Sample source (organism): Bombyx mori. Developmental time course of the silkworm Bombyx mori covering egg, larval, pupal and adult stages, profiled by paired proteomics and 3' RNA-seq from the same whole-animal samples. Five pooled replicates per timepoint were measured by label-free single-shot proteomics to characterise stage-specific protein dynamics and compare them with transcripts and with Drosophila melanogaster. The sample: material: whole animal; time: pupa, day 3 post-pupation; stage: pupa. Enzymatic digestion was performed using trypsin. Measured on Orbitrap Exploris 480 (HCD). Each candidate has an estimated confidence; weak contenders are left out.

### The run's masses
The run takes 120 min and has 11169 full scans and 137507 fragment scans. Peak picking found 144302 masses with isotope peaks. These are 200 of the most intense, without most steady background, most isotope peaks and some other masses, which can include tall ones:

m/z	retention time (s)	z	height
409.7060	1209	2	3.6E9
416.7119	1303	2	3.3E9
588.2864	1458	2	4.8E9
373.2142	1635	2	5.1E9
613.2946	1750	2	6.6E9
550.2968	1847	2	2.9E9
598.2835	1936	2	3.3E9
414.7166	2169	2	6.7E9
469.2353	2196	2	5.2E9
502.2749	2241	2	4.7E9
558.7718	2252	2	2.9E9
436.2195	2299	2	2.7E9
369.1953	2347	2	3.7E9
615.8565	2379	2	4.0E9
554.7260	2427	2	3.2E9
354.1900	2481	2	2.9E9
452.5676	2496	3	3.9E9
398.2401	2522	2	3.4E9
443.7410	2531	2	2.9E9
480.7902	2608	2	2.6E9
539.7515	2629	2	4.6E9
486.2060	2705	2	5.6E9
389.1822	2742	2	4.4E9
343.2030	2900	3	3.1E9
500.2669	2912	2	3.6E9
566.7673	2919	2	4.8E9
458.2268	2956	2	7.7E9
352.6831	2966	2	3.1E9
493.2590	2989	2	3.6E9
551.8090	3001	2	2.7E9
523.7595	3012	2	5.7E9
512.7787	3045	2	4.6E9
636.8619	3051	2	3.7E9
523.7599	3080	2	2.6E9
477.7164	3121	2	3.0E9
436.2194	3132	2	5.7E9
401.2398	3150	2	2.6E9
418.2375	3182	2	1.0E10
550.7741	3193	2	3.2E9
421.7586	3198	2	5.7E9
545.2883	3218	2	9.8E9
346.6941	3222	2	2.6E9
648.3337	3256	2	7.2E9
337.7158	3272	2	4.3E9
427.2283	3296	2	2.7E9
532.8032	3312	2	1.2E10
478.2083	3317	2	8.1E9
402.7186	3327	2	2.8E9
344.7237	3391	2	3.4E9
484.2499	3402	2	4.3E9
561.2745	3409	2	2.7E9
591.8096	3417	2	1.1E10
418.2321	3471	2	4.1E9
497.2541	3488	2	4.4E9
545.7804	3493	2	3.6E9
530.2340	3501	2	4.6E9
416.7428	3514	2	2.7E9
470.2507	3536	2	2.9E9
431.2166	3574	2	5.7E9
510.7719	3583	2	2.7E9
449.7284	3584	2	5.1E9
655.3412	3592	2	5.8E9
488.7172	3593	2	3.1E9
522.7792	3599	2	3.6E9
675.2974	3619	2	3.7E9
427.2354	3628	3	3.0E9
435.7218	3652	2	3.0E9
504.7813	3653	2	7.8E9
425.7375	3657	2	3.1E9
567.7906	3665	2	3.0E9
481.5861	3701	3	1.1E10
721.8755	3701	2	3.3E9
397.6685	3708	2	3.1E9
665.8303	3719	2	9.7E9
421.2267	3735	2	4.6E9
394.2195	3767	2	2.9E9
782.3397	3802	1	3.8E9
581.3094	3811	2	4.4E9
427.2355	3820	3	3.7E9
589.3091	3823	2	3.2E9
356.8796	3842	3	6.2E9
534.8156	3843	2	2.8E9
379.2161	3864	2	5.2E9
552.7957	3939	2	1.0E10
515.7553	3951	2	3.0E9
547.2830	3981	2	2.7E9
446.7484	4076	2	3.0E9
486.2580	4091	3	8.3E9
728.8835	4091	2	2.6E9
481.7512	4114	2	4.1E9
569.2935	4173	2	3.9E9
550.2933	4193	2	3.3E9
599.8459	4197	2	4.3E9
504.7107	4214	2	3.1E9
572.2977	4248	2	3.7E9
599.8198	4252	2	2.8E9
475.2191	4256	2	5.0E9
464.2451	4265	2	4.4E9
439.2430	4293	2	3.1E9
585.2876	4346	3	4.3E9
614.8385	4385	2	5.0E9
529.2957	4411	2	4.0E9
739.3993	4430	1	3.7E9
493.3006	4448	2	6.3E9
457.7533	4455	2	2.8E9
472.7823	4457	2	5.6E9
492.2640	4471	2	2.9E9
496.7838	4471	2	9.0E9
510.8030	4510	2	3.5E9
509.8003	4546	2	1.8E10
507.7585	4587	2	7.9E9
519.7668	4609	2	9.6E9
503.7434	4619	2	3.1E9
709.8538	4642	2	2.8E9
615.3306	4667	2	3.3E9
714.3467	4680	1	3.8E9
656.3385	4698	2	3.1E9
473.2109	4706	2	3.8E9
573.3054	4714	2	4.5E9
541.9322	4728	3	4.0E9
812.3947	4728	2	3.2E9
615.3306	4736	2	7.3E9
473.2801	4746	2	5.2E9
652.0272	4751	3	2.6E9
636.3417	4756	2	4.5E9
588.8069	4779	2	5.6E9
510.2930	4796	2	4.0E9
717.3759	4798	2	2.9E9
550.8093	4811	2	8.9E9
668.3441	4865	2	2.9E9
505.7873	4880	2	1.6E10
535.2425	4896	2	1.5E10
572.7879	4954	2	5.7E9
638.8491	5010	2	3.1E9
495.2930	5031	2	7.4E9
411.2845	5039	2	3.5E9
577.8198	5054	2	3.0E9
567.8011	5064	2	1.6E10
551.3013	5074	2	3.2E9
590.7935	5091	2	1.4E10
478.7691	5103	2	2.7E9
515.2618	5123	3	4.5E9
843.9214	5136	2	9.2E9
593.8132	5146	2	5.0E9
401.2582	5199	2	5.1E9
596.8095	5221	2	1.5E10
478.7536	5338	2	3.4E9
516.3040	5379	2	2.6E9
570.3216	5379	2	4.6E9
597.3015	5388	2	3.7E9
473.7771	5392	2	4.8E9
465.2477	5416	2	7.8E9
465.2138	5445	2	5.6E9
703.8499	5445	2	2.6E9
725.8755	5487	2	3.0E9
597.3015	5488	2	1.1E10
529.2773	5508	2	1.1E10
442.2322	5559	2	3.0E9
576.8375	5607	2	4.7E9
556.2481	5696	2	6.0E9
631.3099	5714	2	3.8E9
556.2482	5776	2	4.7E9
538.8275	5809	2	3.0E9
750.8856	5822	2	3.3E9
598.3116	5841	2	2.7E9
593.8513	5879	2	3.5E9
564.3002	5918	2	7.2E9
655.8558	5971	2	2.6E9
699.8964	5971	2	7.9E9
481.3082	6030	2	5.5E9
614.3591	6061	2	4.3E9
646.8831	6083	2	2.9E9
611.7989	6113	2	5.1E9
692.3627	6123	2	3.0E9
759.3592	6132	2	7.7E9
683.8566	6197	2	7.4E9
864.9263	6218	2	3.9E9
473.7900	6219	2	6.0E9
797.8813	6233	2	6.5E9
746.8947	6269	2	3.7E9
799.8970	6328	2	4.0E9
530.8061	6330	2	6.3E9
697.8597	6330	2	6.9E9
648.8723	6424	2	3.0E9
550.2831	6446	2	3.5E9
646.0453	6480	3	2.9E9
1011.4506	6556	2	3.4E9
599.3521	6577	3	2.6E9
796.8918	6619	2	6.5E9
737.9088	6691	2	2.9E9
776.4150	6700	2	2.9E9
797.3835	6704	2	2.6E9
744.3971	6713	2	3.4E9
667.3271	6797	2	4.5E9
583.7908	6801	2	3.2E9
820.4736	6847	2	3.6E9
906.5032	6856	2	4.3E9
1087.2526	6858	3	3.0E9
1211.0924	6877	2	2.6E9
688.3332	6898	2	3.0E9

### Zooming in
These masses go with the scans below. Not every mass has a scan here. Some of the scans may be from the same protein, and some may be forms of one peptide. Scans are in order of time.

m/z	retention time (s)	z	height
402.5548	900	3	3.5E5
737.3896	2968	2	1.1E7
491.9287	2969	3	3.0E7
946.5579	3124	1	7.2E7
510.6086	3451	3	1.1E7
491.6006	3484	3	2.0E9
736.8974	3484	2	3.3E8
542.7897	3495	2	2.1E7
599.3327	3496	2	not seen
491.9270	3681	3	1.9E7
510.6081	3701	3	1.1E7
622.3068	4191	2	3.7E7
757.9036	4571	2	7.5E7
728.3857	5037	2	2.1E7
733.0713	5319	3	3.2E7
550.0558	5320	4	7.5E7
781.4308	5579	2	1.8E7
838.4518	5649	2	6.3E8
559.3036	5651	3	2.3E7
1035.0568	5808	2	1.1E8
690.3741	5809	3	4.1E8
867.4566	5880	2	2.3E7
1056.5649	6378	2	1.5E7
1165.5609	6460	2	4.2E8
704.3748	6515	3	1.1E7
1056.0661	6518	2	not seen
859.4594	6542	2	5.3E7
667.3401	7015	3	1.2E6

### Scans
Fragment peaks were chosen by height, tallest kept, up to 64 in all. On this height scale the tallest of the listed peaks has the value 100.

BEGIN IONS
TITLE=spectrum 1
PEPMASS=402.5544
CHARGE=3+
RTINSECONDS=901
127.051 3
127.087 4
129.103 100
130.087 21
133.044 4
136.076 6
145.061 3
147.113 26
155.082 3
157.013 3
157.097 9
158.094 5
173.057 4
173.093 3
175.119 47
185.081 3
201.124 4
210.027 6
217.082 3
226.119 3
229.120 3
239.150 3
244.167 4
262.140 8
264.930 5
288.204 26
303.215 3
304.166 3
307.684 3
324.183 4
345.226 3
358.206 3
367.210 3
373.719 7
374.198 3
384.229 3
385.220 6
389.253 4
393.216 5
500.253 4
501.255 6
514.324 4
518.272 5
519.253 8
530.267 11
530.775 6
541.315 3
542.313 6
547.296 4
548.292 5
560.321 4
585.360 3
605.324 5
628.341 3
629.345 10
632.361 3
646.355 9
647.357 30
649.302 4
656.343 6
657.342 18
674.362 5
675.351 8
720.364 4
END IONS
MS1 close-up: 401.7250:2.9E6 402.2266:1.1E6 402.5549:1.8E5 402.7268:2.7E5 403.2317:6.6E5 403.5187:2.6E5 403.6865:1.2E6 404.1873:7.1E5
What each peak is: 175.119 is y1; 288.204 is y2; 389.253 is y3; 605.324 is y5; 720.364 is y6; 358.206 is b3; 158.094 is y1-NH3; 530.267 is y9-H2O^2; 530.775 is y9-NH3^2; 239.150 is b2-H2O
Rank 1: KQTKDSETLR 0.80

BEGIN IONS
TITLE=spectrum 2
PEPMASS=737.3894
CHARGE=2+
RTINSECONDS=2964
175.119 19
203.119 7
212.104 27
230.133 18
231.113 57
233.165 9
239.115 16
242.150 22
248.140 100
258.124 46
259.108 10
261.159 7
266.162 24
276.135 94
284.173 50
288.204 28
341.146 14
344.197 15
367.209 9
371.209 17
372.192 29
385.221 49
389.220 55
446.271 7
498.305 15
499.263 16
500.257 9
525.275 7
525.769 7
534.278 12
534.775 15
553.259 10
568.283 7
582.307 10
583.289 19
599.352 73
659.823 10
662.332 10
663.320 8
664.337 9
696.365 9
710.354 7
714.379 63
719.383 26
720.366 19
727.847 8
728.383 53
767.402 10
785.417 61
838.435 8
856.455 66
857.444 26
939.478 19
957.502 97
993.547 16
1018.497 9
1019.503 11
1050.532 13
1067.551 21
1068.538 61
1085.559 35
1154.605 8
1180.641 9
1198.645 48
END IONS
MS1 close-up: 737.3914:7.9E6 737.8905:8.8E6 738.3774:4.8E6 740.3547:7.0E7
What each peak is: 284.173 is y2; 385.221 is y3; 498.305 is y4; 599.352 is y5; 714.379 is y6; 785.417 is y7; 856.455 is y8; 957.502 is y9; 1085.559 is y10; 1198.645 is y11; 276.135 is b2; 389.220 is b3; 664.337 is b12^2; 266.162 is y2-H2O; 367.209 is y3-H2O; 696.365 is y6-H2O; 767.402 is y7-H2O; 1067.551 is y10-H2O; 1068.538 is y10-NH3; 534.278 is y10-H2O^2; 534.775 is y10-NH3^2; 1180.641 is y11-H2O; 258.124 is b2-H2O; 259.108 is b2-NH3; 371.209 is b3-H2O; 372.192 is b3-NH3; 499.263 is b4-H2O; 248.140 is a2; 728.383 is precursor-H2O^2; 233.165 is int(FI-CO); 239.115 is int(TH); 242.150 is int(IQ); 261.159 is int(FI)
Rank 1: QFIQTAAN[Deamidated]TITHK 0.99

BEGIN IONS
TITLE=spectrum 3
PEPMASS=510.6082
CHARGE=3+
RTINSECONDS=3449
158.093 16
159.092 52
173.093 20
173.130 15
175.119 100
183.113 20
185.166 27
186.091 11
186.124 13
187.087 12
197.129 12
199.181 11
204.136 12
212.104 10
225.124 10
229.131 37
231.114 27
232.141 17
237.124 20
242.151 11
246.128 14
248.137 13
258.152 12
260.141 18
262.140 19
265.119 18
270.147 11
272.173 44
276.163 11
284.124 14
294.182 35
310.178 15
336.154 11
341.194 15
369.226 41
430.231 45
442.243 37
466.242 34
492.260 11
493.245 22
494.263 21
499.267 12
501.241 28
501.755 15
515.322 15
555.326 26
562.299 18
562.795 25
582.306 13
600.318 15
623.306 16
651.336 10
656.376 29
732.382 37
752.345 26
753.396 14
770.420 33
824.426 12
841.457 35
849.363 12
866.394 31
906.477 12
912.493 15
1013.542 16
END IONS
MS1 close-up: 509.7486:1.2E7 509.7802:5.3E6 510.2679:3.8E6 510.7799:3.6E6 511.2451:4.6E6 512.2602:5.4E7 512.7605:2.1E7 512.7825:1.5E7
What each peak is: 204.136 is y1; 341.194 is y2; 442.243 is y3; 555.326 is y4; 656.376 is y5; 770.420 is y6; 841.457 is y7; 912.493 is y8; 1013.542 is y9; 186.124 is y1-H2O; 753.396 is y6-NH3; 824.426 is y7-NH3; 562.299 is y10-H2O^2; 562.795 is y10-NH3^2; 499.267 is b4-H2O; 600.318 is b5-H2O; 248.137 is a2; 430.231 is int(NTIT)
Rank 1: QFIQTAANTITHK[Carbamidomethyl] 0.40; QFIQTAANTITH[Carbamidomethyl]K 0.30
Too few site-determining ions to place the modification firmly.

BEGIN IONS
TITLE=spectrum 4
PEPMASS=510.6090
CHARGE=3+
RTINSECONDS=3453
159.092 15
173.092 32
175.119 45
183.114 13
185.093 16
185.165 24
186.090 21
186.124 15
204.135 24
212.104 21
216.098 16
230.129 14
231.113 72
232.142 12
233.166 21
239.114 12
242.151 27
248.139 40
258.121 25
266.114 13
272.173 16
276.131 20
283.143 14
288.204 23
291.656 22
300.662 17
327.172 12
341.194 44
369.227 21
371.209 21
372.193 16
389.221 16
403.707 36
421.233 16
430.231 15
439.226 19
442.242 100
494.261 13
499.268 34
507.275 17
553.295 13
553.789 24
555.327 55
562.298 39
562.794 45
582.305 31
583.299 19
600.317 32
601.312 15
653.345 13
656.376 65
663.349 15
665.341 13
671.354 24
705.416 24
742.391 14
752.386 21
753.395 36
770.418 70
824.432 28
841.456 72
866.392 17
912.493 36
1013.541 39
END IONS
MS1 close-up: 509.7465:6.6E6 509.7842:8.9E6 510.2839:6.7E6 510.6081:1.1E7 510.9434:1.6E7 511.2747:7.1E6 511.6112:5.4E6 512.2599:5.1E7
What each peak is: 341.194 is y2; 442.242 is y3; 555.327 is y4; 656.376 is y5; 770.418 is y6; 841.456 is y7; 421.233 is y7^2; 912.493 is y8; 1013.541 is y9; 507.275 is y9^2; 389.221 is b3; 753.395 is y6-NH3; 824.432 is y7-NH3; 562.298 is y10-H2O^2; 562.794 is y10-NH3^2; 371.209 is b3-H2O; 372.193 is b3-NH3; 499.268 is b4-H2O; 600.317 is b5-H2O; 671.354 is b6-H2O; 742.391 is b7-H2O; 248.139 is a2; 173.092 is int(TA); 186.090 is int(AN); 216.098 is int(NT); 242.151 is int(IQ); 430.231 is int(NTIT)
Rank 1: QFIQTAANTITH[Carbamidomethyl]K 0.40; QFIQTAANTITHK[Carbamidomethyl] 0.35
Too few site-determining ions to place the modification firmly.

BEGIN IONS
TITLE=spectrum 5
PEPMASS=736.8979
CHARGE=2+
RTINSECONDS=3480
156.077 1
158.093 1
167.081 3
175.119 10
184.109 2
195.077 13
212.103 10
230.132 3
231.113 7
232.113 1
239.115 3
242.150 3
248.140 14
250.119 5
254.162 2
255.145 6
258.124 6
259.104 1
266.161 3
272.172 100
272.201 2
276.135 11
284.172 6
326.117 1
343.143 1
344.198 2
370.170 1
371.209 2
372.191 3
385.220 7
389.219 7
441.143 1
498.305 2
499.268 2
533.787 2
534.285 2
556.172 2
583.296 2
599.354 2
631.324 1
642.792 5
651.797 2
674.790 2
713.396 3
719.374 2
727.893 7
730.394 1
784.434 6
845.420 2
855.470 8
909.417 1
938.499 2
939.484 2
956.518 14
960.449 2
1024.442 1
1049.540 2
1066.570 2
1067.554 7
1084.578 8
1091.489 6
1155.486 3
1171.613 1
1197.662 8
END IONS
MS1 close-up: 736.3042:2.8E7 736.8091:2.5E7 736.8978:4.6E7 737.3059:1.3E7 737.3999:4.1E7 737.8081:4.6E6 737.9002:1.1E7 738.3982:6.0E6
Relative to scan 2, this peptide measures about 0.98 Da lighter. Recurring here: scan 2's b2, b3, y2, y3, y4 and y5. Shifted by that mass: scan 2's y6 to 713.396, y7 to 784.434, y8 to 855.470, y9 to 956.518, y10 to 1084.578.
What each peak is: 284.172 is y2; 385.220 is y3; 498.305 is y4; 599.354 is y5; 713.396 is y6; 784.434 is y7; 855.470 is y8; 956.518 is y9; 1084.578 is y10; 1197.662 is y11; 276.135 is b2; 389.219 is b3; 266.161 is y2-H2O; 938.499 is y9-H2O; 939.484 is y9-NH3; 1066.570 is y10-H2O; 1067.554 is y10-NH3; 533.787 is y10-H2O^2; 258.124 is b2-H2O; 371.209 is b3-H2O; 372.191 is b3-NH3; 499.268 is b4-H2O; 1171.613 is b11-H2O; 248.140 is a2; 727.893 is precursor-H2O^2; 534.285 is y10-H2O^2 13C
Rank 1: QFIQTAANTITHK 0.99

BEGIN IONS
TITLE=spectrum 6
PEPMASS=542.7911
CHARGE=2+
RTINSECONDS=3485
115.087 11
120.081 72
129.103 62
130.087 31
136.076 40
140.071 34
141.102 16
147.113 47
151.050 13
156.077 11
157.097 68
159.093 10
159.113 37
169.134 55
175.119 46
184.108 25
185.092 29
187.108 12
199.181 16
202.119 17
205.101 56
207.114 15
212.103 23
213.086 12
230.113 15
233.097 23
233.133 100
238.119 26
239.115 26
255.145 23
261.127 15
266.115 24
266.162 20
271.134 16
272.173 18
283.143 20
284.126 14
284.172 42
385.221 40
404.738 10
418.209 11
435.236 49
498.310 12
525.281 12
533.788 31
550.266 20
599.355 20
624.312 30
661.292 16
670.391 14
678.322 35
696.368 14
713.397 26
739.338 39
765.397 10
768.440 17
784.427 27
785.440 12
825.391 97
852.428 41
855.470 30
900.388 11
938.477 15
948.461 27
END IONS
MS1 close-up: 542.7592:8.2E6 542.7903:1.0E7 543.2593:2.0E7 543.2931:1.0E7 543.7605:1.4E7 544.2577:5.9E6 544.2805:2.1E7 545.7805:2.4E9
Relative to scan 5, this peptide measures about 388.21 Da lighter. Recurring here: scan 5's y2, y3, y4, y5, y6, y7 and y8.
What each peak is: 147.113 is y1; 284.172 is y2; 385.221 is y3; 498.310 is y4; 599.355 is y5; 713.397 is y6; 784.427 is y7; 855.470 is y8; 230.113 is b2; 938.477 is b9; 129.103 is y1-H2O; 130.087 is y1-NH3; 266.162 is y2-H2O; 696.368 is y6-NH3; 212.103 is b2-H2O; 213.086 is b2-NH3; 283.143 is b3-H2O; 284.126 is b3-NH3; 202.119 is a2; 533.788 is precursor-H2O^2
Rank 1: QTAANTITHK 0.99

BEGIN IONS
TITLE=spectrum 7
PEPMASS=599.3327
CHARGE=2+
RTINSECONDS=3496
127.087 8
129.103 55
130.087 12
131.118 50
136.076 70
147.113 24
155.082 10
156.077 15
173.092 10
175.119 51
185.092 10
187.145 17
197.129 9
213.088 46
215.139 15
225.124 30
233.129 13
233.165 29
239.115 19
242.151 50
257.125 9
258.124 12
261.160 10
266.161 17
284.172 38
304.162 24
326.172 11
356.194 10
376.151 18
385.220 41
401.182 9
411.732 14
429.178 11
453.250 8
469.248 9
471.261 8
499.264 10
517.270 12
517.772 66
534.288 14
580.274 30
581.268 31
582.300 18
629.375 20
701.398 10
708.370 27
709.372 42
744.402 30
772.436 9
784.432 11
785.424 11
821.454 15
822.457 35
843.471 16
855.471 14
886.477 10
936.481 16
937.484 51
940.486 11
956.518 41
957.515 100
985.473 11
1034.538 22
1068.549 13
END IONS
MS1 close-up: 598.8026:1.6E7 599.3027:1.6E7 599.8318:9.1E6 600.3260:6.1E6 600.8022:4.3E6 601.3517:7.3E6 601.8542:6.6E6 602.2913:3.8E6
Compared with scan 6, this peptide measures about 113.08 Da heavier. Shared peaks include scan 6's y1, y2, y3, y7 and y8.
What each peak is: 147.113 is y1; 284.172 is y2; 385.220 is y3; 784.432 is y7; 855.471 is y8; 956.518 is y9; 242.151 is b2; 129.103 is y1-H2O; 130.087 is y1-NH3; 266.161 is y2-H2O; 225.124 is b2-NH3; 326.172 is b3-NH3; 1034.538 is b10-NH3; 517.772 is b10-NH3^2; 257.125 is int(AAN); 453.250 is int(TITH)
Rank 1: IQTAANTITHK 0.99

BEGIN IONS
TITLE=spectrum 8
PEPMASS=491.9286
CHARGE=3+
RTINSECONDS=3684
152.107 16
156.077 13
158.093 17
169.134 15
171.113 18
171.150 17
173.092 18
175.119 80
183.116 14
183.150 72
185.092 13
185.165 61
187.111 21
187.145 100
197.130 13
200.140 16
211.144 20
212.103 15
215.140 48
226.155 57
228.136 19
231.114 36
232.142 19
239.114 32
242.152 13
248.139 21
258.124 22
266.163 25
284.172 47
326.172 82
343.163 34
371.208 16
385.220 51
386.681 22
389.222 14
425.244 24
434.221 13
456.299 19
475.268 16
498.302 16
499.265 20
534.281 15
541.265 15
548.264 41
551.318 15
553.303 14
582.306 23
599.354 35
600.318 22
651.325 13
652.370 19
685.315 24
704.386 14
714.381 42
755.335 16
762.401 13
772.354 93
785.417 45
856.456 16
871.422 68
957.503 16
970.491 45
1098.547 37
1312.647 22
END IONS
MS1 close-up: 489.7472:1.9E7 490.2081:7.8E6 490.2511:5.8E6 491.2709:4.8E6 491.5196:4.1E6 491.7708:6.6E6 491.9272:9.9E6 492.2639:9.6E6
Same neutral mass as scan 2, at another charge, but 12 min later. Recurring here: scan 2's y2, y3, y4, y5, y6, y7, y8 and y9.
What each peak is: 284.172 is y2; 385.220 is y3; 498.302 is y4; 599.354 is y5; 714.381 is y6; 785.417 is y7; 856.456 is y8; 957.503 is y9; 389.222 is b3; 266.163 is y2-H2O; 534.281 is y10-H2O^2; 258.124 is b2-H2O; 371.208 is b3-H2O; 499.265 is b4-H2O; 600.318 is b5-H2O; 248.139 is a2
Rank 1: QFIQTAAN[Deamidated]TITHK 0.99

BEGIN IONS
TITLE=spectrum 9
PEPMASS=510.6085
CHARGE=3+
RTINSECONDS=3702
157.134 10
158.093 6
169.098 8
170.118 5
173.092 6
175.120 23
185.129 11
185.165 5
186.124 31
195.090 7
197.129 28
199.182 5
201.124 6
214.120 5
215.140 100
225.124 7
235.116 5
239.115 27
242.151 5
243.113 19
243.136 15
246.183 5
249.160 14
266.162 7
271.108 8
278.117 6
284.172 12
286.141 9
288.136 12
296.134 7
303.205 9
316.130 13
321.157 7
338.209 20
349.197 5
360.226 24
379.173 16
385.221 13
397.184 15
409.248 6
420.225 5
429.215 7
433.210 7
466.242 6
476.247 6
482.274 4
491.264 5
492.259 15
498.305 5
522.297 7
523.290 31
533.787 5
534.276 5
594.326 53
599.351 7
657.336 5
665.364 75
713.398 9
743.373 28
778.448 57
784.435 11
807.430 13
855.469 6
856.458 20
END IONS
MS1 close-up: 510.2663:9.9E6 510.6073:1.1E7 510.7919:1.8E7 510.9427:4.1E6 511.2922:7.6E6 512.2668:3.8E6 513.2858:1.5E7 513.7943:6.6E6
What each peak is: 284.172 is y2; 385.221 is y3; 498.305 is y4; 599.351 is y5; 713.398 is y6; 784.435 is y7; 855.469 is y8; 266.162 is y2-H2O; 533.787 is y10-H2O^2; 534.276 is y10-NH3^2; 316.130 is b2-NH3; 429.215 is b3-NH3; 657.336 is b5-H2O; 158.093 is a1
Rank 1: [Carbamidomethyl]-QFIQTAANTITHK 0.30

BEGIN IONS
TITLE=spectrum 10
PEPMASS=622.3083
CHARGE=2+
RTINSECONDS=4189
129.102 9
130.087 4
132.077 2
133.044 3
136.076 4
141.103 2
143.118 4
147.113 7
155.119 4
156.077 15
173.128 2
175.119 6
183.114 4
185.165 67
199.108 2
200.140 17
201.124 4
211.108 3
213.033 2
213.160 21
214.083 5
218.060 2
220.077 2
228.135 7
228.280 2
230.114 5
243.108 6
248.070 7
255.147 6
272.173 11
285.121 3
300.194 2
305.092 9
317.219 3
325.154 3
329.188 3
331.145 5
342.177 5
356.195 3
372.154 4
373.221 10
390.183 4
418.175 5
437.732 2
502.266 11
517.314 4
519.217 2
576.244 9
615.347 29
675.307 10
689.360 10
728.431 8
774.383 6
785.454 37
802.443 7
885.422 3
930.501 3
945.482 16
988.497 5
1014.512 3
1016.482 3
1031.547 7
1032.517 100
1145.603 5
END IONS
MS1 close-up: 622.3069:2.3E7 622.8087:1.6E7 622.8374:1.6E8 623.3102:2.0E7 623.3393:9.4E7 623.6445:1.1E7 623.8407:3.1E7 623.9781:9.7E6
What each peak is: 156.077 is y1; 285.121 is y2; 372.154 is y3; 519.217 is y4; 576.244 is y5; 675.307 is y6; 774.383 is y7; 1016.482 is y9; 228.135 is b2; 342.177 is b3; 885.422 is y8-NH3; 211.108 is b2-NH3; 325.154 is b3-NH3; 200.140 is a2
Rank 1: NLNQVVGFSEH 0.99

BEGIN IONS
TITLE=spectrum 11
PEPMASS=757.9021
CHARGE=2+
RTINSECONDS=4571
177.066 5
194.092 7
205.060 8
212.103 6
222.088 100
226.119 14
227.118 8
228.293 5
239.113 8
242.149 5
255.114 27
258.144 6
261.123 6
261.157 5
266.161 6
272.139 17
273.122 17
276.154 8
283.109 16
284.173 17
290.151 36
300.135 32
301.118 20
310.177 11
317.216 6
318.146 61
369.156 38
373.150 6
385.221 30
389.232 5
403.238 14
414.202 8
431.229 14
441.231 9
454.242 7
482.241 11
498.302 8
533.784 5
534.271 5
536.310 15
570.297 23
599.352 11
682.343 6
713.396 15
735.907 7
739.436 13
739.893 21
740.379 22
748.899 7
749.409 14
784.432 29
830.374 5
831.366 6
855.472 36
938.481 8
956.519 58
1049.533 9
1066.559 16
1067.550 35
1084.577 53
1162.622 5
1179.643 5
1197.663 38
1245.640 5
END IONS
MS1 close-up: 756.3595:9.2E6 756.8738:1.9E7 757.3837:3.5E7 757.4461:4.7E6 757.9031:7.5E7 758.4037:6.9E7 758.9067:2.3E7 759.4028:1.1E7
Compared with scan 5, this peptide measures about 42.01 Da heavier. The peaks in common include that scan's y4, y5, y6, y7, y8, y9, y10 and y11. Shifted by that mass: scan 5's b2 to 318.146, b3 to 431.229.
What each peak is: 284.173 is y2; 385.221 is y3; 498.302 is y4; 599.352 is y5; 713.396 is y6; 784.432 is y7; 855.472 is y8; 956.519 is y9; 1084.577 is y10; 1197.663 is y11; 318.146 is b2; 431.229 is b3; 266.161 is y2-H2O; 1066.559 is y10-H2O; 1067.550 is y10-NH3; 533.784 is y10-H2O^2; 1179.643 is y11-H2O; 300.135 is b2-H2O; 301.118 is b2-NH3; 414.202 is b3-NH3; 290.151 is a2; 403.238 is a3; 748.899 is precursor-H2O^2; 239.113 is int(TH); 242.149 is int(IQ)
Rank 1: [Acetyl]-QFIQTAANTITHK 0.55

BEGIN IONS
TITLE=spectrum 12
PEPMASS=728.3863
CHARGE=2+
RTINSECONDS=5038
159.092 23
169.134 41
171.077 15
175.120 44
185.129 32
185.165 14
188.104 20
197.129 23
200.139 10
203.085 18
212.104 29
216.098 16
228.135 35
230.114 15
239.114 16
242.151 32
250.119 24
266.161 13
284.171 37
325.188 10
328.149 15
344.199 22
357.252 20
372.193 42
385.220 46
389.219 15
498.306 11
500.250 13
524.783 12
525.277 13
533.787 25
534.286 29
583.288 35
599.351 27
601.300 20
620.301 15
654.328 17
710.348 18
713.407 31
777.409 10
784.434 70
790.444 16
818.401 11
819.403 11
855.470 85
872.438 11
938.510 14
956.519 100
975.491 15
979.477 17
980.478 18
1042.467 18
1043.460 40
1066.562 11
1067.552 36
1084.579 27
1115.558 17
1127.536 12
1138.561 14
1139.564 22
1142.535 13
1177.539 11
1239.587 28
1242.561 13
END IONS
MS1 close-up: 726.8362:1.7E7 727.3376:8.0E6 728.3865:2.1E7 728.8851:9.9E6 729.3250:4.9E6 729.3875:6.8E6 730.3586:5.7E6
Against scan 5, the neutral mass is about 17.02 Da lighter. The peaks in common include that scan's y2, y3, y4, y5, y7, y8, y9 and y10. Moved by the same mass: that scan's b3 to 372.193.
What each peak is: 284.171 is y2; 385.220 is y3; 498.306 is y4; 599.351 is y5; 784.434 is y7; 855.470 is y8; 956.519 is y9; 1084.579 is y10; 372.193 is b3; 500.250 is b4; 601.300 is b5; 266.161 is y2-H2O; 938.510 is y9-H2O; 1066.562 is y10-H2O; 1067.552 is y10-NH3; 533.787 is y10-H2O^2; 583.288 is b5-H2O; 654.328 is b6-H2O; 344.199 is a3; 188.104 is int(NT-CO); 212.104 is int(QT-H2O); 216.098 is int(NT); 230.114 is int(QT); 239.114 is int(TH); 242.151 is int(IQ); 389.219 is int(FIQ); 534.286 is y10-H2O^2 13C
Rank 1: [Gln->pyro-Glu]-QFIQTAANTITHK 0.99

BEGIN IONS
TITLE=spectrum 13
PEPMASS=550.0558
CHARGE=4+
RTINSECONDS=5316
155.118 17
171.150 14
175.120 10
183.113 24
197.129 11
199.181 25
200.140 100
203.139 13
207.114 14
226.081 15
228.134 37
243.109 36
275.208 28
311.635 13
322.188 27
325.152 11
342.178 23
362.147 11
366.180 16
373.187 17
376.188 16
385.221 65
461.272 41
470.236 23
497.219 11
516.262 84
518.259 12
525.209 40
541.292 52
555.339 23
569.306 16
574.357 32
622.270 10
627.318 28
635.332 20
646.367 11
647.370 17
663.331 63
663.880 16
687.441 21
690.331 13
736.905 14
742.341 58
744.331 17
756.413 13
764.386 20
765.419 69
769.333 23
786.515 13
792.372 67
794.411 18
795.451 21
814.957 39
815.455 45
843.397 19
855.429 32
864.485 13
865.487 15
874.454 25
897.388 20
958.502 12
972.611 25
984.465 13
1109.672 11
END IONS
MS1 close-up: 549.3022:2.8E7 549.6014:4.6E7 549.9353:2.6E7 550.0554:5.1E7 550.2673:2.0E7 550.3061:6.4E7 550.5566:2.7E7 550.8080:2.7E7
Against scan 10, this peptide measures about 953.59 Da heavier. Recurring here: scan 10's b2 and b3. Moved by the same mass: scan 10's y1 to 1109.672 (y10 here).
What each peak is: 275.208 is y2; 461.272 is y4; 574.357 is y5; 687.441 is y6; 786.515 is y7; 972.611 is y9; 1109.672 is y10; 555.339 is y10^2; 736.905 is y13^2; 765.419 is y14^2; 814.957 is y15^2; 864.485 is y16^2; 228.134 is b2; 342.178 is b3; 470.236 is b4; 569.306 is b5; 756.413 is y14-H2O^2; 325.152 is b3-NH3; 200.140 is a2; 815.455 is y15^2 13C
Rank 1: NLNQVVGFSEHSVVLLGEKK 0.99

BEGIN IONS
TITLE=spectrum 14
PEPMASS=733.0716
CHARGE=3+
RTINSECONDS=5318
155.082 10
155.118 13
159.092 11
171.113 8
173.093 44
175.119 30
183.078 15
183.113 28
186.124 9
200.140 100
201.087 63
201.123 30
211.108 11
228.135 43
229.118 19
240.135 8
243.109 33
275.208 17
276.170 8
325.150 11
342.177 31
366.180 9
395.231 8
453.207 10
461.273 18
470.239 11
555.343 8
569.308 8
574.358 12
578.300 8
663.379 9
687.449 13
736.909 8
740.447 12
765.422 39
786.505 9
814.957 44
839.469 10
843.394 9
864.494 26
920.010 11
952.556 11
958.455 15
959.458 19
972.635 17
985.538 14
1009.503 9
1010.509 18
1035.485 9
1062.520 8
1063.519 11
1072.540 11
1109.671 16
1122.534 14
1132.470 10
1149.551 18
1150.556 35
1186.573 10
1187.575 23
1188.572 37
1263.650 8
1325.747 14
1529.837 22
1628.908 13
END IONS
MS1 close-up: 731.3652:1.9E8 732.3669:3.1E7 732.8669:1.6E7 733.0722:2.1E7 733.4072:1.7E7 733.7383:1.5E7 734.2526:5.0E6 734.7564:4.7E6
Same neutral mass as scan 13, at another charge and at about the same time. Recurring here: that scan's y6, y7, y10, y10^2, y13^2, y14^2, y15^2 and y16^2.
What each peak is: 275.208 is y2; 461.273 is y4; 574.358 is y5; 687.449 is y6; 786.505 is y7; 1109.671 is y10; 555.343 is y10^2; 1325.747 is y12; 663.379 is y12^2; 736.909 is y13^2; 1529.837 is y14; 765.422 is y14^2; 1628.908 is y15; 814.957 is y15^2; 864.494 is y16^2; 985.538 is y18^2; 228.135 is b2; 342.177 is b3; 470.239 is b4; 569.308 is b5; 920.010 is y17-NH3^2; 211.108 is b2-NH3; 325.150 is b3-NH3; 453.207 is b4-NH3; 200.140 is a2; 171.113 is int(LG); 243.109 is int(NQ)
Rank 1: NLNQVVGFSEHSVVLLGEKK 0.99

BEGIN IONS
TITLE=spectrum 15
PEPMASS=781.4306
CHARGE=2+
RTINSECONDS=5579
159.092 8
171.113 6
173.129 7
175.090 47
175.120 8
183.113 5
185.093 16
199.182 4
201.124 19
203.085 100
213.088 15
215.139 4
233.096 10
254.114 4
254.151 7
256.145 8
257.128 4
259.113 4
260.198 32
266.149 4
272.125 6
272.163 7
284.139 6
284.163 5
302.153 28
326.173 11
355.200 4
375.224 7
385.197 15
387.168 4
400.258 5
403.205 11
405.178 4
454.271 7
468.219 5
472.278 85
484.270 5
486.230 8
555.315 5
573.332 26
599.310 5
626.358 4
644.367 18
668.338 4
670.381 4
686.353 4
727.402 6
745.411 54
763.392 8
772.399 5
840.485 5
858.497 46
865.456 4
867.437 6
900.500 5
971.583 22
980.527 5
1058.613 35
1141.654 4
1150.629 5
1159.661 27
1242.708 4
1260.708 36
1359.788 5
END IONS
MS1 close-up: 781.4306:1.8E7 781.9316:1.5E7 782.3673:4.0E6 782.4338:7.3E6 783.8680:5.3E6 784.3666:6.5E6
What each peak is: 260.198 is y2; 375.224 is y3; 472.278 is y4; 573.332 is y5; 644.367 is y6; 745.411 is y7; 858.497 is y8; 971.583 is y9; 1058.613 is y10; 1159.661 is y11; 1260.708 is y12; 1359.788 is y13; 203.085 is b2; 302.153 is b3; 403.205 is b4; 454.271 is y4-H2O; 555.315 is y5-H2O; 626.358 is y6-H2O; 727.402 is y7-H2O; 840.485 is y8-H2O; 1141.654 is y11-H2O; 1242.708 is y12-H2O; 686.353 is b7-H2O; 175.090 is a2; 171.113 is int(AV); 173.129 is int(VT-CO); 183.113 is int(VT-H2O); 185.093 is int(PD-CO); 201.124 is int(VT); 213.088 is int(PD); 215.139 is int(IT); 254.151 is int(AVT-H2O); 272.163 is int(AVT); 326.173 is int(PDL)
Rank 1: MAVTTSLITATPDLK 0.99

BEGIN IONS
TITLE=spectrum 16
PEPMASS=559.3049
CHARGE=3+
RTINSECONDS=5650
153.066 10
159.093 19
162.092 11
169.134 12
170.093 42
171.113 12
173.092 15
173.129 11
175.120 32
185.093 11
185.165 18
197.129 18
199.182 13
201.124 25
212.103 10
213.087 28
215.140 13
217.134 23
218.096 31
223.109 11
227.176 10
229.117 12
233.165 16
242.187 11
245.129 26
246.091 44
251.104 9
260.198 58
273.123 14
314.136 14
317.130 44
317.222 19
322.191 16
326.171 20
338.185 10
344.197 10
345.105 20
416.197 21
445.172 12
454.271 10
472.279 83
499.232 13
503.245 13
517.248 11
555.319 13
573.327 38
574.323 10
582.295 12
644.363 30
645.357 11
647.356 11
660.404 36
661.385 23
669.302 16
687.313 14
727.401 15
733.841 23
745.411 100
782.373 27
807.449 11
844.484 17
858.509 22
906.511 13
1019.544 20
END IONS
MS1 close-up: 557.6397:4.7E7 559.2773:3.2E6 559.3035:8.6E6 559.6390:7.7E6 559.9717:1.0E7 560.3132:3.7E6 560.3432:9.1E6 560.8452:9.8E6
Relative to scan 15, this peptide measures about 114.05 Da heavier. The peaks in common include that scan's y2, y4, y5, y6 and y7. Moved by the same mass: that scan's b2 to 317.130 (b3 here), b3 to 416.197 (b4 here), b4 to 517.248 (b5 here).
What each peak is: 260.198 is y2; 472.279 is y4; 573.327 is y5; 644.363 is y6; 745.411 is y7; 246.091 is b2; 317.130 is b3; 416.197 is b4; 517.248 is b5; 242.187 is y2-H2O; 454.271 is y4-H2O; 555.319 is y5-H2O; 727.401 is y7-H2O; 499.232 is b5-H2O; 687.313 is b7-H2O; 218.096 is a2; 171.113 is int(AV); 173.092 is int(TA); 173.129 is int(VT-CO); 185.093 is int(PD-CO); 197.129 is int(IT-H2O); 199.182 is int(LI-CO); 201.124 is int(VT); 213.087 is int(PD); 215.140 is int(IT); 227.176 is int(LI); 229.117 is int(DL); 314.136 is int(TPD); 326.171 is int(PDL)
Rank 1: NMAVTTSLITATPDLK 0.99

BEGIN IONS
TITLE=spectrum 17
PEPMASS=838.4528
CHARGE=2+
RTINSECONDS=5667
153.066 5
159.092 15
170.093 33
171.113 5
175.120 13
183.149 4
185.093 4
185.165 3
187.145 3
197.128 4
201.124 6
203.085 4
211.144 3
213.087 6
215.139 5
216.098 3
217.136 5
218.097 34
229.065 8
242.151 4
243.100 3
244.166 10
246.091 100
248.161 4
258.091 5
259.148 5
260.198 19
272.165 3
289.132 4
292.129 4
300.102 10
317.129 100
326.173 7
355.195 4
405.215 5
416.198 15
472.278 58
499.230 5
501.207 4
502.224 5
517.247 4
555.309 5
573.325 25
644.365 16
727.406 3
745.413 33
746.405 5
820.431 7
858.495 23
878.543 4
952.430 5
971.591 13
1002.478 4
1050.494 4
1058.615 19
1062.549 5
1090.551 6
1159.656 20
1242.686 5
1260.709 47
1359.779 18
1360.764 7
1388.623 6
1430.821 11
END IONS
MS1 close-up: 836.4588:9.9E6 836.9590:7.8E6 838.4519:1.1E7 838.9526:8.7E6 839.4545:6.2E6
Same neutral mass as scan 16, at another charge and at about the same time. Recurring here: that scan's b3, b4, b5, y2, y4, y5, y6 and y7.
What each peak is: 260.198 is y2; 472.278 is y4; 573.325 is y5; 644.365 is y6; 745.413 is y7; 858.495 is y8; 1058.615 is y10; 1159.656 is y11; 1260.709 is y12; 1359.779 is y13; 1430.821 is y14; 246.091 is b2; 317.129 is b3; 416.198 is b4; 517.247 is b5; 727.406 is y7-H2O; 229.065 is b2-NH3; 300.102 is b3-NH3; 499.230 is b5-H2O; 218.097 is a2; 289.132 is a3; 171.113 is int(AV); 185.093 is int(PD-CO); 187.145 is int(IT-CO); 197.128 is int(IT-H2O); 201.124 is int(VT); 203.085 is int(MA); 213.087 is int(PD); 215.139 is int(IT); 326.173 is int(PDL)
Rank 1: NMAVTTSLITATPDLK 0.99

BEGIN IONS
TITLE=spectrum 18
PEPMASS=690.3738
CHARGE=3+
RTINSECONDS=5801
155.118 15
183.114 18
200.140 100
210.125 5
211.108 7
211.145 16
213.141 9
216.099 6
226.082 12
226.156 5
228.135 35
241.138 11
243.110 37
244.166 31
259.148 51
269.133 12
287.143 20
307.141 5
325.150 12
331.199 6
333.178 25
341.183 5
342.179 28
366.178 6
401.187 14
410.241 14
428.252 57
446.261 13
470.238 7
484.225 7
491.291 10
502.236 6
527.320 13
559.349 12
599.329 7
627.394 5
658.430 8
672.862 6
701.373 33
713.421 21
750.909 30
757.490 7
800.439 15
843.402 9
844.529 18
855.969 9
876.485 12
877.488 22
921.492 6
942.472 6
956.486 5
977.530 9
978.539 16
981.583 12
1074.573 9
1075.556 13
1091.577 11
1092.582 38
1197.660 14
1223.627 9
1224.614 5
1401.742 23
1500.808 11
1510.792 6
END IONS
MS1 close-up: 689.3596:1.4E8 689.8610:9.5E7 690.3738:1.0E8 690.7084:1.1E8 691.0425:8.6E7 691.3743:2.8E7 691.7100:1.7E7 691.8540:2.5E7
Relative to scan 14, this peptide measures about 128.09 Da lighter. The peaks in common include scan 14's b2, b3 and b4. Moved by the same mass, divided by the ion's charge: scan 14's y4 to 333.178 (y3 here), y5 to 446.261 (y4 here), y6 to 559.349 (y5 here), y10 to 981.583 (y9 here), y10^2 to 491.291 (y9^2 here).
What each peak is: 333.178 is y3; 446.261 is y4; 559.349 is y5; 757.490 is y7; 981.583 is y9; 491.291 is y9^2; 1197.660 is y11; 599.329 is y11^2; 672.862 is y12^2; 1401.742 is y13; 701.373 is y13^2; 1500.808 is y14; 750.909 is y14^2; 800.439 is y15^2; 921.492 is y17^2; 228.135 is b2; 342.179 is b3; 470.238 is b4; 428.252 is y4-H2O; 855.969 is y16-NH3^2; 210.125 is b2-H2O; 211.108 is b2-NH3; 325.150 is b3-NH3; 942.472 is b9-NH3; 200.140 is a2; 243.110 is int(NQ)
Rank 1: NLNQVVGFSEHSVVLLGEK 0.99

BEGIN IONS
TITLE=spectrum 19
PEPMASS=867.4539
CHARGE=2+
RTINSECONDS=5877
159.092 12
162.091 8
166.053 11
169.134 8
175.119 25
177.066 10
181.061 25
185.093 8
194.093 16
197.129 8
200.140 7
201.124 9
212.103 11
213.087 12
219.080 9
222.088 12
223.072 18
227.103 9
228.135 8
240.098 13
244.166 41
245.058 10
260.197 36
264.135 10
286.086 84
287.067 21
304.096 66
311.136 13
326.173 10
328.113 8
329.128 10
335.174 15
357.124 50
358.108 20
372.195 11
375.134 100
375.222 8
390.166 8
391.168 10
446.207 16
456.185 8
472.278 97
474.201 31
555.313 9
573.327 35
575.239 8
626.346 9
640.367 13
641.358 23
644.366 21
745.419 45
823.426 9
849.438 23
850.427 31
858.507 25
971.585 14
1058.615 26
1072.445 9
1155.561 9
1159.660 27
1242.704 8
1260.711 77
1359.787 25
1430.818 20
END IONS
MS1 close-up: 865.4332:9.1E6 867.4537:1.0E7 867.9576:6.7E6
Compared with scan 16, this peptide measures about 58.00 Da heavier. The peaks in common include scan 16's y2, y4, y5, y6 and y7. Moved by the same mass: scan 16's b2 to 304.096, b3 to 375.134, b4 to 474.201.
What each peak is: 260.197 is y2; 375.222 is y3; 472.278 is y4; 573.327 is y5; 644.366 is y6; 745.419 is y7; 858.507 is y8; 971.585 is y9; 1058.615 is y10; 1159.660 is y11; 1260.711 is y12; 1359.787 is y13; 1430.818 is y14; 304.096 is b2; 375.134 is b3; 474.201 is b4; 555.313 is y5-H2O; 626.346 is y6-H2O; 1242.704 is y12-H2O; 240.098 is b2-CH4SO; 286.086 is b2-H2O; 287.067 is b2-NH3; 311.136 is b3-CH4SO; 357.124 is b3-H2O; 358.108 is b3-NH3; 456.185 is b4-H2O; 446.207 is a4; 185.093 is int(PD-CO); 201.124 is int(VT); 213.087 is int(PD); 219.080 is int(M[Oxidation]A); 326.173 is int(PDL)
Rank 1: [Acetyl]-NM[Oxidation]AVTTSLITATPDLK 0.80

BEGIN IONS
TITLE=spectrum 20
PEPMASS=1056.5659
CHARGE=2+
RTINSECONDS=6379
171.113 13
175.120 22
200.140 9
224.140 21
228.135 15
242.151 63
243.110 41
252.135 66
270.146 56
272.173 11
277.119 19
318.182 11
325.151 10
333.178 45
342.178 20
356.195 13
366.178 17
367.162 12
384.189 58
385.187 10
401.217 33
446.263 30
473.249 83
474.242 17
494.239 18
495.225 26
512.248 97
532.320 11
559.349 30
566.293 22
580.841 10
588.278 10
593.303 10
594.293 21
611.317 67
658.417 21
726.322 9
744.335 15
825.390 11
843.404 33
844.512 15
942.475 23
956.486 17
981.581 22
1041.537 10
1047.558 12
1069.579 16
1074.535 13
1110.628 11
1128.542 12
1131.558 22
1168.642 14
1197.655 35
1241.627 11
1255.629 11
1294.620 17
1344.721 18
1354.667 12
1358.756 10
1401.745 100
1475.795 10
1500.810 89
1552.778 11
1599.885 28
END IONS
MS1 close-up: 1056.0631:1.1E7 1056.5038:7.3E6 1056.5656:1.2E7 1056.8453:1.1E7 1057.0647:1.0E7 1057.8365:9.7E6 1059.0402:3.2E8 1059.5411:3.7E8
What each peak is: no assignments
Rank 1: unassigned

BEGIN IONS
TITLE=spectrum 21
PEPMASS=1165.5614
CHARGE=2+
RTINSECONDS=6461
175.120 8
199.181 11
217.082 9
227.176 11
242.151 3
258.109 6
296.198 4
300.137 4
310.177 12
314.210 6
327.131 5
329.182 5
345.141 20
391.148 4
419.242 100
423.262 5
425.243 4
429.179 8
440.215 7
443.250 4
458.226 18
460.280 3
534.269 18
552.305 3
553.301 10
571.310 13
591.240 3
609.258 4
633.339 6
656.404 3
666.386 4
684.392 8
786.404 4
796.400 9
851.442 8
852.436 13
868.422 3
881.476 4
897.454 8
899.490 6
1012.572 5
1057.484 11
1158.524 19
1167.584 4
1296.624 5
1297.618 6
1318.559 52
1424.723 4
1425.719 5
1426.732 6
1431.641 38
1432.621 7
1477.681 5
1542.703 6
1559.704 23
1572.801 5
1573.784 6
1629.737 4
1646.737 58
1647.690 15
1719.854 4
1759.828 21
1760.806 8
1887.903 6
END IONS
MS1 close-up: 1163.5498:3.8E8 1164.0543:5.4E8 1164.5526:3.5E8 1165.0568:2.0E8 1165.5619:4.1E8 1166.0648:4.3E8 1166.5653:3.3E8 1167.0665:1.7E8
What each peak is: 175.120 is y1; 419.242 is y3; 534.269 is y4; 633.339 is y5; 796.400 is y6; 897.454 is y7; 1057.484 is y8; 1158.524 is y9; 1318.559 is y10; 1431.641 is y11; 1559.704 is y12; 1646.737 is y13; 1759.828 is y14; 1887.903 is y15; 227.176 is b2; 314.210 is b3; 443.250 is b4; 571.310 is b5; 684.392 is b6; 899.490 is b8; 1012.572 is b9; 296.198 is b3-H2O; 425.243 is b4-H2O; 553.301 is b5-H2O; 666.386 is b6-H2O; 881.476 is b8-H2O; 199.181 is a2; 656.404 is a6; 217.082 is int(SE); 242.151 is int(QL); 258.109 is int(EQ); 327.131 is int(SEQ-H2O); 329.182 is int(QLS); 345.141 is int(SEQ); 458.226 is int(LSEQ)
Rank 1: LLSEQLSQLC[Carbamidomethyl]TC[Carbamidomethyl]TYVDPFR 0.99

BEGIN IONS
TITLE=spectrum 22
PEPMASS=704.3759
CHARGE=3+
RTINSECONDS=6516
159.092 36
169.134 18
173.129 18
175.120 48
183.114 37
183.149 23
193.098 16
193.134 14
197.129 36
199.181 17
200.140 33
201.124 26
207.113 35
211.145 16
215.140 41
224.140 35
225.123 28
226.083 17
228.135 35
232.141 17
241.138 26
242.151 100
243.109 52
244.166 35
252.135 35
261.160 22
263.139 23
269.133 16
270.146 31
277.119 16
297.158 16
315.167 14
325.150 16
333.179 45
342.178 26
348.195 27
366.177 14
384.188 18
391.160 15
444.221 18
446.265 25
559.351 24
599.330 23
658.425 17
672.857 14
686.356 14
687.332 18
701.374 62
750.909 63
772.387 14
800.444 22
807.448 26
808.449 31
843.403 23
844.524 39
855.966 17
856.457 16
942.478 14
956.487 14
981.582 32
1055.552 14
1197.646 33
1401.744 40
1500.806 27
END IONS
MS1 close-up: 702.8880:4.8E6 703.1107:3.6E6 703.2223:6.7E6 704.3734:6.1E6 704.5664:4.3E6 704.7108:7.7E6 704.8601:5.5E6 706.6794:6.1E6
What each peak is: 333.179 is y3; 446.265 is y4; 559.351 is y5; 658.425 is y6; 844.524 is y8; 981.582 is y9; 1197.646 is y11; 599.330 is y11^2; 672.857 is y12^2; 1401.744 is y13; 701.374 is y13^2; 1500.806 is y14; 750.909 is y14^2; 800.444 is y15^2; 270.146 is b2; 384.188 is b3; 315.167 is y3-H2O; 855.966 is y16-NH3^2; 252.135 is b2-H2O; 366.177 is b3-H2O; 242.151 is a2; 200.140 is int(LN-CO); 228.135 is int(LN); 243.109 is int(NQ); 342.178 is int(NQV)
Rank 1: [Acetyl]-NLNQVVGFSEHSVVLLGEK 0.40

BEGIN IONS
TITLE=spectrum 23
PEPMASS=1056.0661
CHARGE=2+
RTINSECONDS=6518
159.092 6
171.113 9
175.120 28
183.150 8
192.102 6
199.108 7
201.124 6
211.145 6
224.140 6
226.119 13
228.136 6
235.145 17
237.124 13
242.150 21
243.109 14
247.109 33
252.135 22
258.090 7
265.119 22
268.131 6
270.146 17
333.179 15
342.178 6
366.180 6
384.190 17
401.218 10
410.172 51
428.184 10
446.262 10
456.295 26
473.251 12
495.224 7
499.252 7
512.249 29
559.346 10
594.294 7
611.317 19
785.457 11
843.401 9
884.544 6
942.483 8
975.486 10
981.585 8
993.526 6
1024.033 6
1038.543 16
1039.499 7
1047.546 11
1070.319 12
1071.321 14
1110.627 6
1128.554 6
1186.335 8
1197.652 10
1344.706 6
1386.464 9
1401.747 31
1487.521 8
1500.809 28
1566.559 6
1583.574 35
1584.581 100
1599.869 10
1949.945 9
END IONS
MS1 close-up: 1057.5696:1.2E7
Compared with scan 18, the neutral mass is about 42.02 Da heavier. Recurring here: scan 18's y3, y4, y5, y9, y11, y13 and y14. Moved by the same mass: that scan's b2 to 270.146, b3 to 384.190, b4 to 512.249.
What each peak is: 333.179 is y3; 446.262 is y4; 559.346 is y5; 981.585 is y9; 1110.627 is y10; 1197.652 is y11; 1401.747 is y13; 1500.809 is y14; 1599.869 is y15; 270.146 is b2; 384.190 is b3; 512.249 is b4; 611.317 is b5; 252.135 is b2-H2O; 366.180 is b3-H2O; 495.224 is b4-NH3; 594.294 is b5-NH3; 242.150 is a2; 1047.546 is precursor-NH3^2; 342.178 is int(NQV)
Rank 1: [Acetyl]-NLNQVVGFSEHSVVLLGEK 0.70

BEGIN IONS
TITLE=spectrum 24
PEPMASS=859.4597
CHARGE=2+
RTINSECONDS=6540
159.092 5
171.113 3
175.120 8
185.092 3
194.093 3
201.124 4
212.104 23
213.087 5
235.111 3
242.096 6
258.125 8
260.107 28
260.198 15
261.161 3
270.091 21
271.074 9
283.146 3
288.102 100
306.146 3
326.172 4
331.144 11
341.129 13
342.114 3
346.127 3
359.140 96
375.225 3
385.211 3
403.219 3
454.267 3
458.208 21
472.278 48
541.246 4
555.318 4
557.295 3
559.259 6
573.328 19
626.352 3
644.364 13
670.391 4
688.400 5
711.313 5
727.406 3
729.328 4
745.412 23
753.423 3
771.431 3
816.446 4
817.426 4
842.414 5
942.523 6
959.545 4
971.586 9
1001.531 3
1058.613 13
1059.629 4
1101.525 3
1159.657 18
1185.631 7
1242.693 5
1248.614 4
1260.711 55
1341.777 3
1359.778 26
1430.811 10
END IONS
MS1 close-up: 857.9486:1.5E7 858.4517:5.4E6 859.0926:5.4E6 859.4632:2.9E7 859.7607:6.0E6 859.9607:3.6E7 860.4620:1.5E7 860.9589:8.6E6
Compared with scan 16, the neutral mass is about 42.01 Da heavier. The peaks in common include scan 16's y2, y4, y5, y6 and y7. Shifted by that mass: scan 16's b2 to 288.102, b3 to 359.140, b4 to 458.208, b5 to 559.259.
What each peak is: 260.198 is y2; 375.225 is y3; 472.278 is y4; 573.328 is y5; 644.364 is y6; 745.412 is y7; 971.586 is y9; 1058.613 is y10; 1159.657 is y11; 1260.711 is y12; 1359.778 is y13; 1430.811 is y14; 288.102 is b2; 359.140 is b3; 458.208 is b4; 559.259 is b5; 454.267 is y4-H2O; 555.318 is y5-H2O; 626.352 is y6-H2O; 727.406 is y7-H2O; 1242.693 is y12-H2O; 1341.777 is y13-H2O; 270.091 is b2-H2O; 271.074 is b2-NH3; 341.129 is b3-H2O; 342.114 is b3-NH3; 541.246 is b5-H2O; 729.328 is b7-H2O; 842.414 is b8-H2O; 260.107 is a2; 331.144 is a3; 171.113 is int(AV); 185.092 is int(PD-CO); 201.124 is int(VT); 213.087 is int(PD); 326.172 is int(PDL); 403.219 is int(TTSL)
Rank 1: [Acetyl]-NMAVTTSLITATPDLK 0.65

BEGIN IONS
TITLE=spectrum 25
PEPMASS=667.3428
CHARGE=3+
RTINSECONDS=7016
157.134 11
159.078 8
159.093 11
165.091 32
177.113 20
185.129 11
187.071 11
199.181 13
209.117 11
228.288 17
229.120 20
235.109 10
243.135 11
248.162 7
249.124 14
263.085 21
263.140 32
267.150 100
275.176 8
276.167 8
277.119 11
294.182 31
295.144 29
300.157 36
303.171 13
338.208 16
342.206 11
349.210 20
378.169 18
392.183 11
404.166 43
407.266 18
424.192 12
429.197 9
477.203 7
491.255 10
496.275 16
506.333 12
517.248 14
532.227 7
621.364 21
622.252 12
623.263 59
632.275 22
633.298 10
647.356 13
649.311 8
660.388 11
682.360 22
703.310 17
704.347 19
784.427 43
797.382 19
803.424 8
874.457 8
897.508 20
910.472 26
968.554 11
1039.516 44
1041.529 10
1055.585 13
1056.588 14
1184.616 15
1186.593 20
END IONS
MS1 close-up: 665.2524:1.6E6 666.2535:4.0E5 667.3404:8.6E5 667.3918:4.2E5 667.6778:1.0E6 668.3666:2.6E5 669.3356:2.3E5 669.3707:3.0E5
What each peak is: 294.182 is y2; 407.266 is y3; 506.333 is y4; 621.364 is y5; 784.427 is y6; 897.508 is y7; 968.554 is y8; 1055.585 is y9; 1184.616 is y10; 404.166 is b3; 517.248 is b4; 632.275 is b5; 703.310 is b6; 263.085 is a2; 300.157 is int(LDA); 342.206 is int(LLD); 378.169 is int(YDV); 392.183 is int(IYD); 429.197 is int(DAIE); 491.255 is int(IYDV); 1056.588 is y9 13C
Rank 1: C[Pyro-carbamidomethyl]FLLDAIESAIYDVIFK 0.70

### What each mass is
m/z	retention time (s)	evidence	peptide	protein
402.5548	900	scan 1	KQTKDSETLR (uncertain)	Apolipophorins (A0A8R2AHC4), if the peptide is right
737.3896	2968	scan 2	QFIQTAAN[Deamidated]TITHK	Apolipophorins (A0A8R2AHC4)
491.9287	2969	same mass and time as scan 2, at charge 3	QFIQTAAN[Deamidated]TITHK	Apolipophorins (A0A8R2AHC4)
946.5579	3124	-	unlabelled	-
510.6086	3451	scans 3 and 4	QFIQTAANTITHK[Carbamidomethyl] (only a guess)	Apolipophorins (A0A8R2AHC4), if the peptide is right
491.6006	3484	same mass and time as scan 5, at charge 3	QFIQTAANTITHK	Apolipophorins (A0A8R2AHC4)
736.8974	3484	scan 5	QFIQTAANTITHK	Apolipophorins (A0A8R2AHC4)
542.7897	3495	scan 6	QTAANTITHK	Apolipophorins (A0A8R2AHC4)
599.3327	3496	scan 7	IQTAANTITHK	Apolipophorins (A0A8R2AHC4)
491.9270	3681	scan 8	QFIQTAAN[Deamidated]TITHK	Apolipophorins (A0A8R2AHC4)
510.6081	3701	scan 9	[Carbamidomethyl]-QFIQTAANTITHK (only a guess)	Apolipophorins (A0A8R2AHC4), if the peptide is right
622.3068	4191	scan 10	NLNQVVGFSEH	Apolipophorins (A0A8R2AHC4)
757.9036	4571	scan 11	[Acetyl]-QFIQTAANTITHK (uncertain)	Apolipophorins (A0A8R2AHC4), if the peptide is right
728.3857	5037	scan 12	[Gln->pyro-Glu]-QFIQTAANTITHK	Apolipophorins (A0A8R2AHC4)
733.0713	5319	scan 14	NLNQVVGFSEHSVVLLGEKK	Apolipophorins (A0A8R2AHC4)
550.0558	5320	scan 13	NLNQVVGFSEHSVVLLGEKK	Apolipophorins (A0A8R2AHC4)
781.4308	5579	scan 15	MAVTTSLITATPDLK	Apolipophorins (A0A8R2AHC4)
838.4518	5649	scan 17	NMAVTTSLITATPDLK	Apolipophorins (A0A8R2AHC4)
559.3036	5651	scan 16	NMAVTTSLITATPDLK	Apolipophorins (A0A8R2AHC4)
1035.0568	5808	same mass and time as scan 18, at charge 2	NLNQVVGFSEHSVVLLGEK	Apolipophorins (A0A8R2AHC4)
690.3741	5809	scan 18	NLNQVVGFSEHSVVLLGEK	Apolipophorins (A0A8R2AHC4)
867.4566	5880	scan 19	[Acetyl]-NM[Oxidation]AVTTSLITATPDLK (uncertain)	Apolipophorins (A0A8R2AHC4), if the peptide is right
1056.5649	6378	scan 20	unlabelled	-
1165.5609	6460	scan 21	LLSEQLSQLC[Carbamidomethyl]TC[Carbamidomethyl]TYVDPFR	Apolipophorins (A0A8R2AHC4)
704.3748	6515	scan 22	[Acetyl]-NLNQVVGFSEHSVVLLGEK (only a guess)	Apolipophorins (A0A8R2AHC4), if the peptide is right
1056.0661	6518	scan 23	[Acetyl]-NLNQVVGFSEHSVVLLGEK (uncertain)	Apolipophorins (A0A8R2AHC4), if the peptide is right
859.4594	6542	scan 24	[Acetyl]-NMAVTTSLITATPDLK (uncertain)	Apolipophorins (A0A8R2AHC4), if the peptide is right
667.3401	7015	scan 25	C[Pyro-carbamidomethyl]FLLDAIESAIYDVIFK (uncertain)	Apolipophorins (A0A8R2AHC4), if the peptide is right

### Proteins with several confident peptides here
- Scans 2, 5, 6, 7, 8, 10, 12, 13, 14, 15, 16, 17, 18 and 21: 9 peptides of Apolipophorins (A0A8R2AHC4). These scans cover residues 3182-3197, 3203-3222 and 3268-3299 of its 3317 residues. Scans 1, 3, 4, 9, 11, 19, 22, 23, 24 and 25 may belong here too.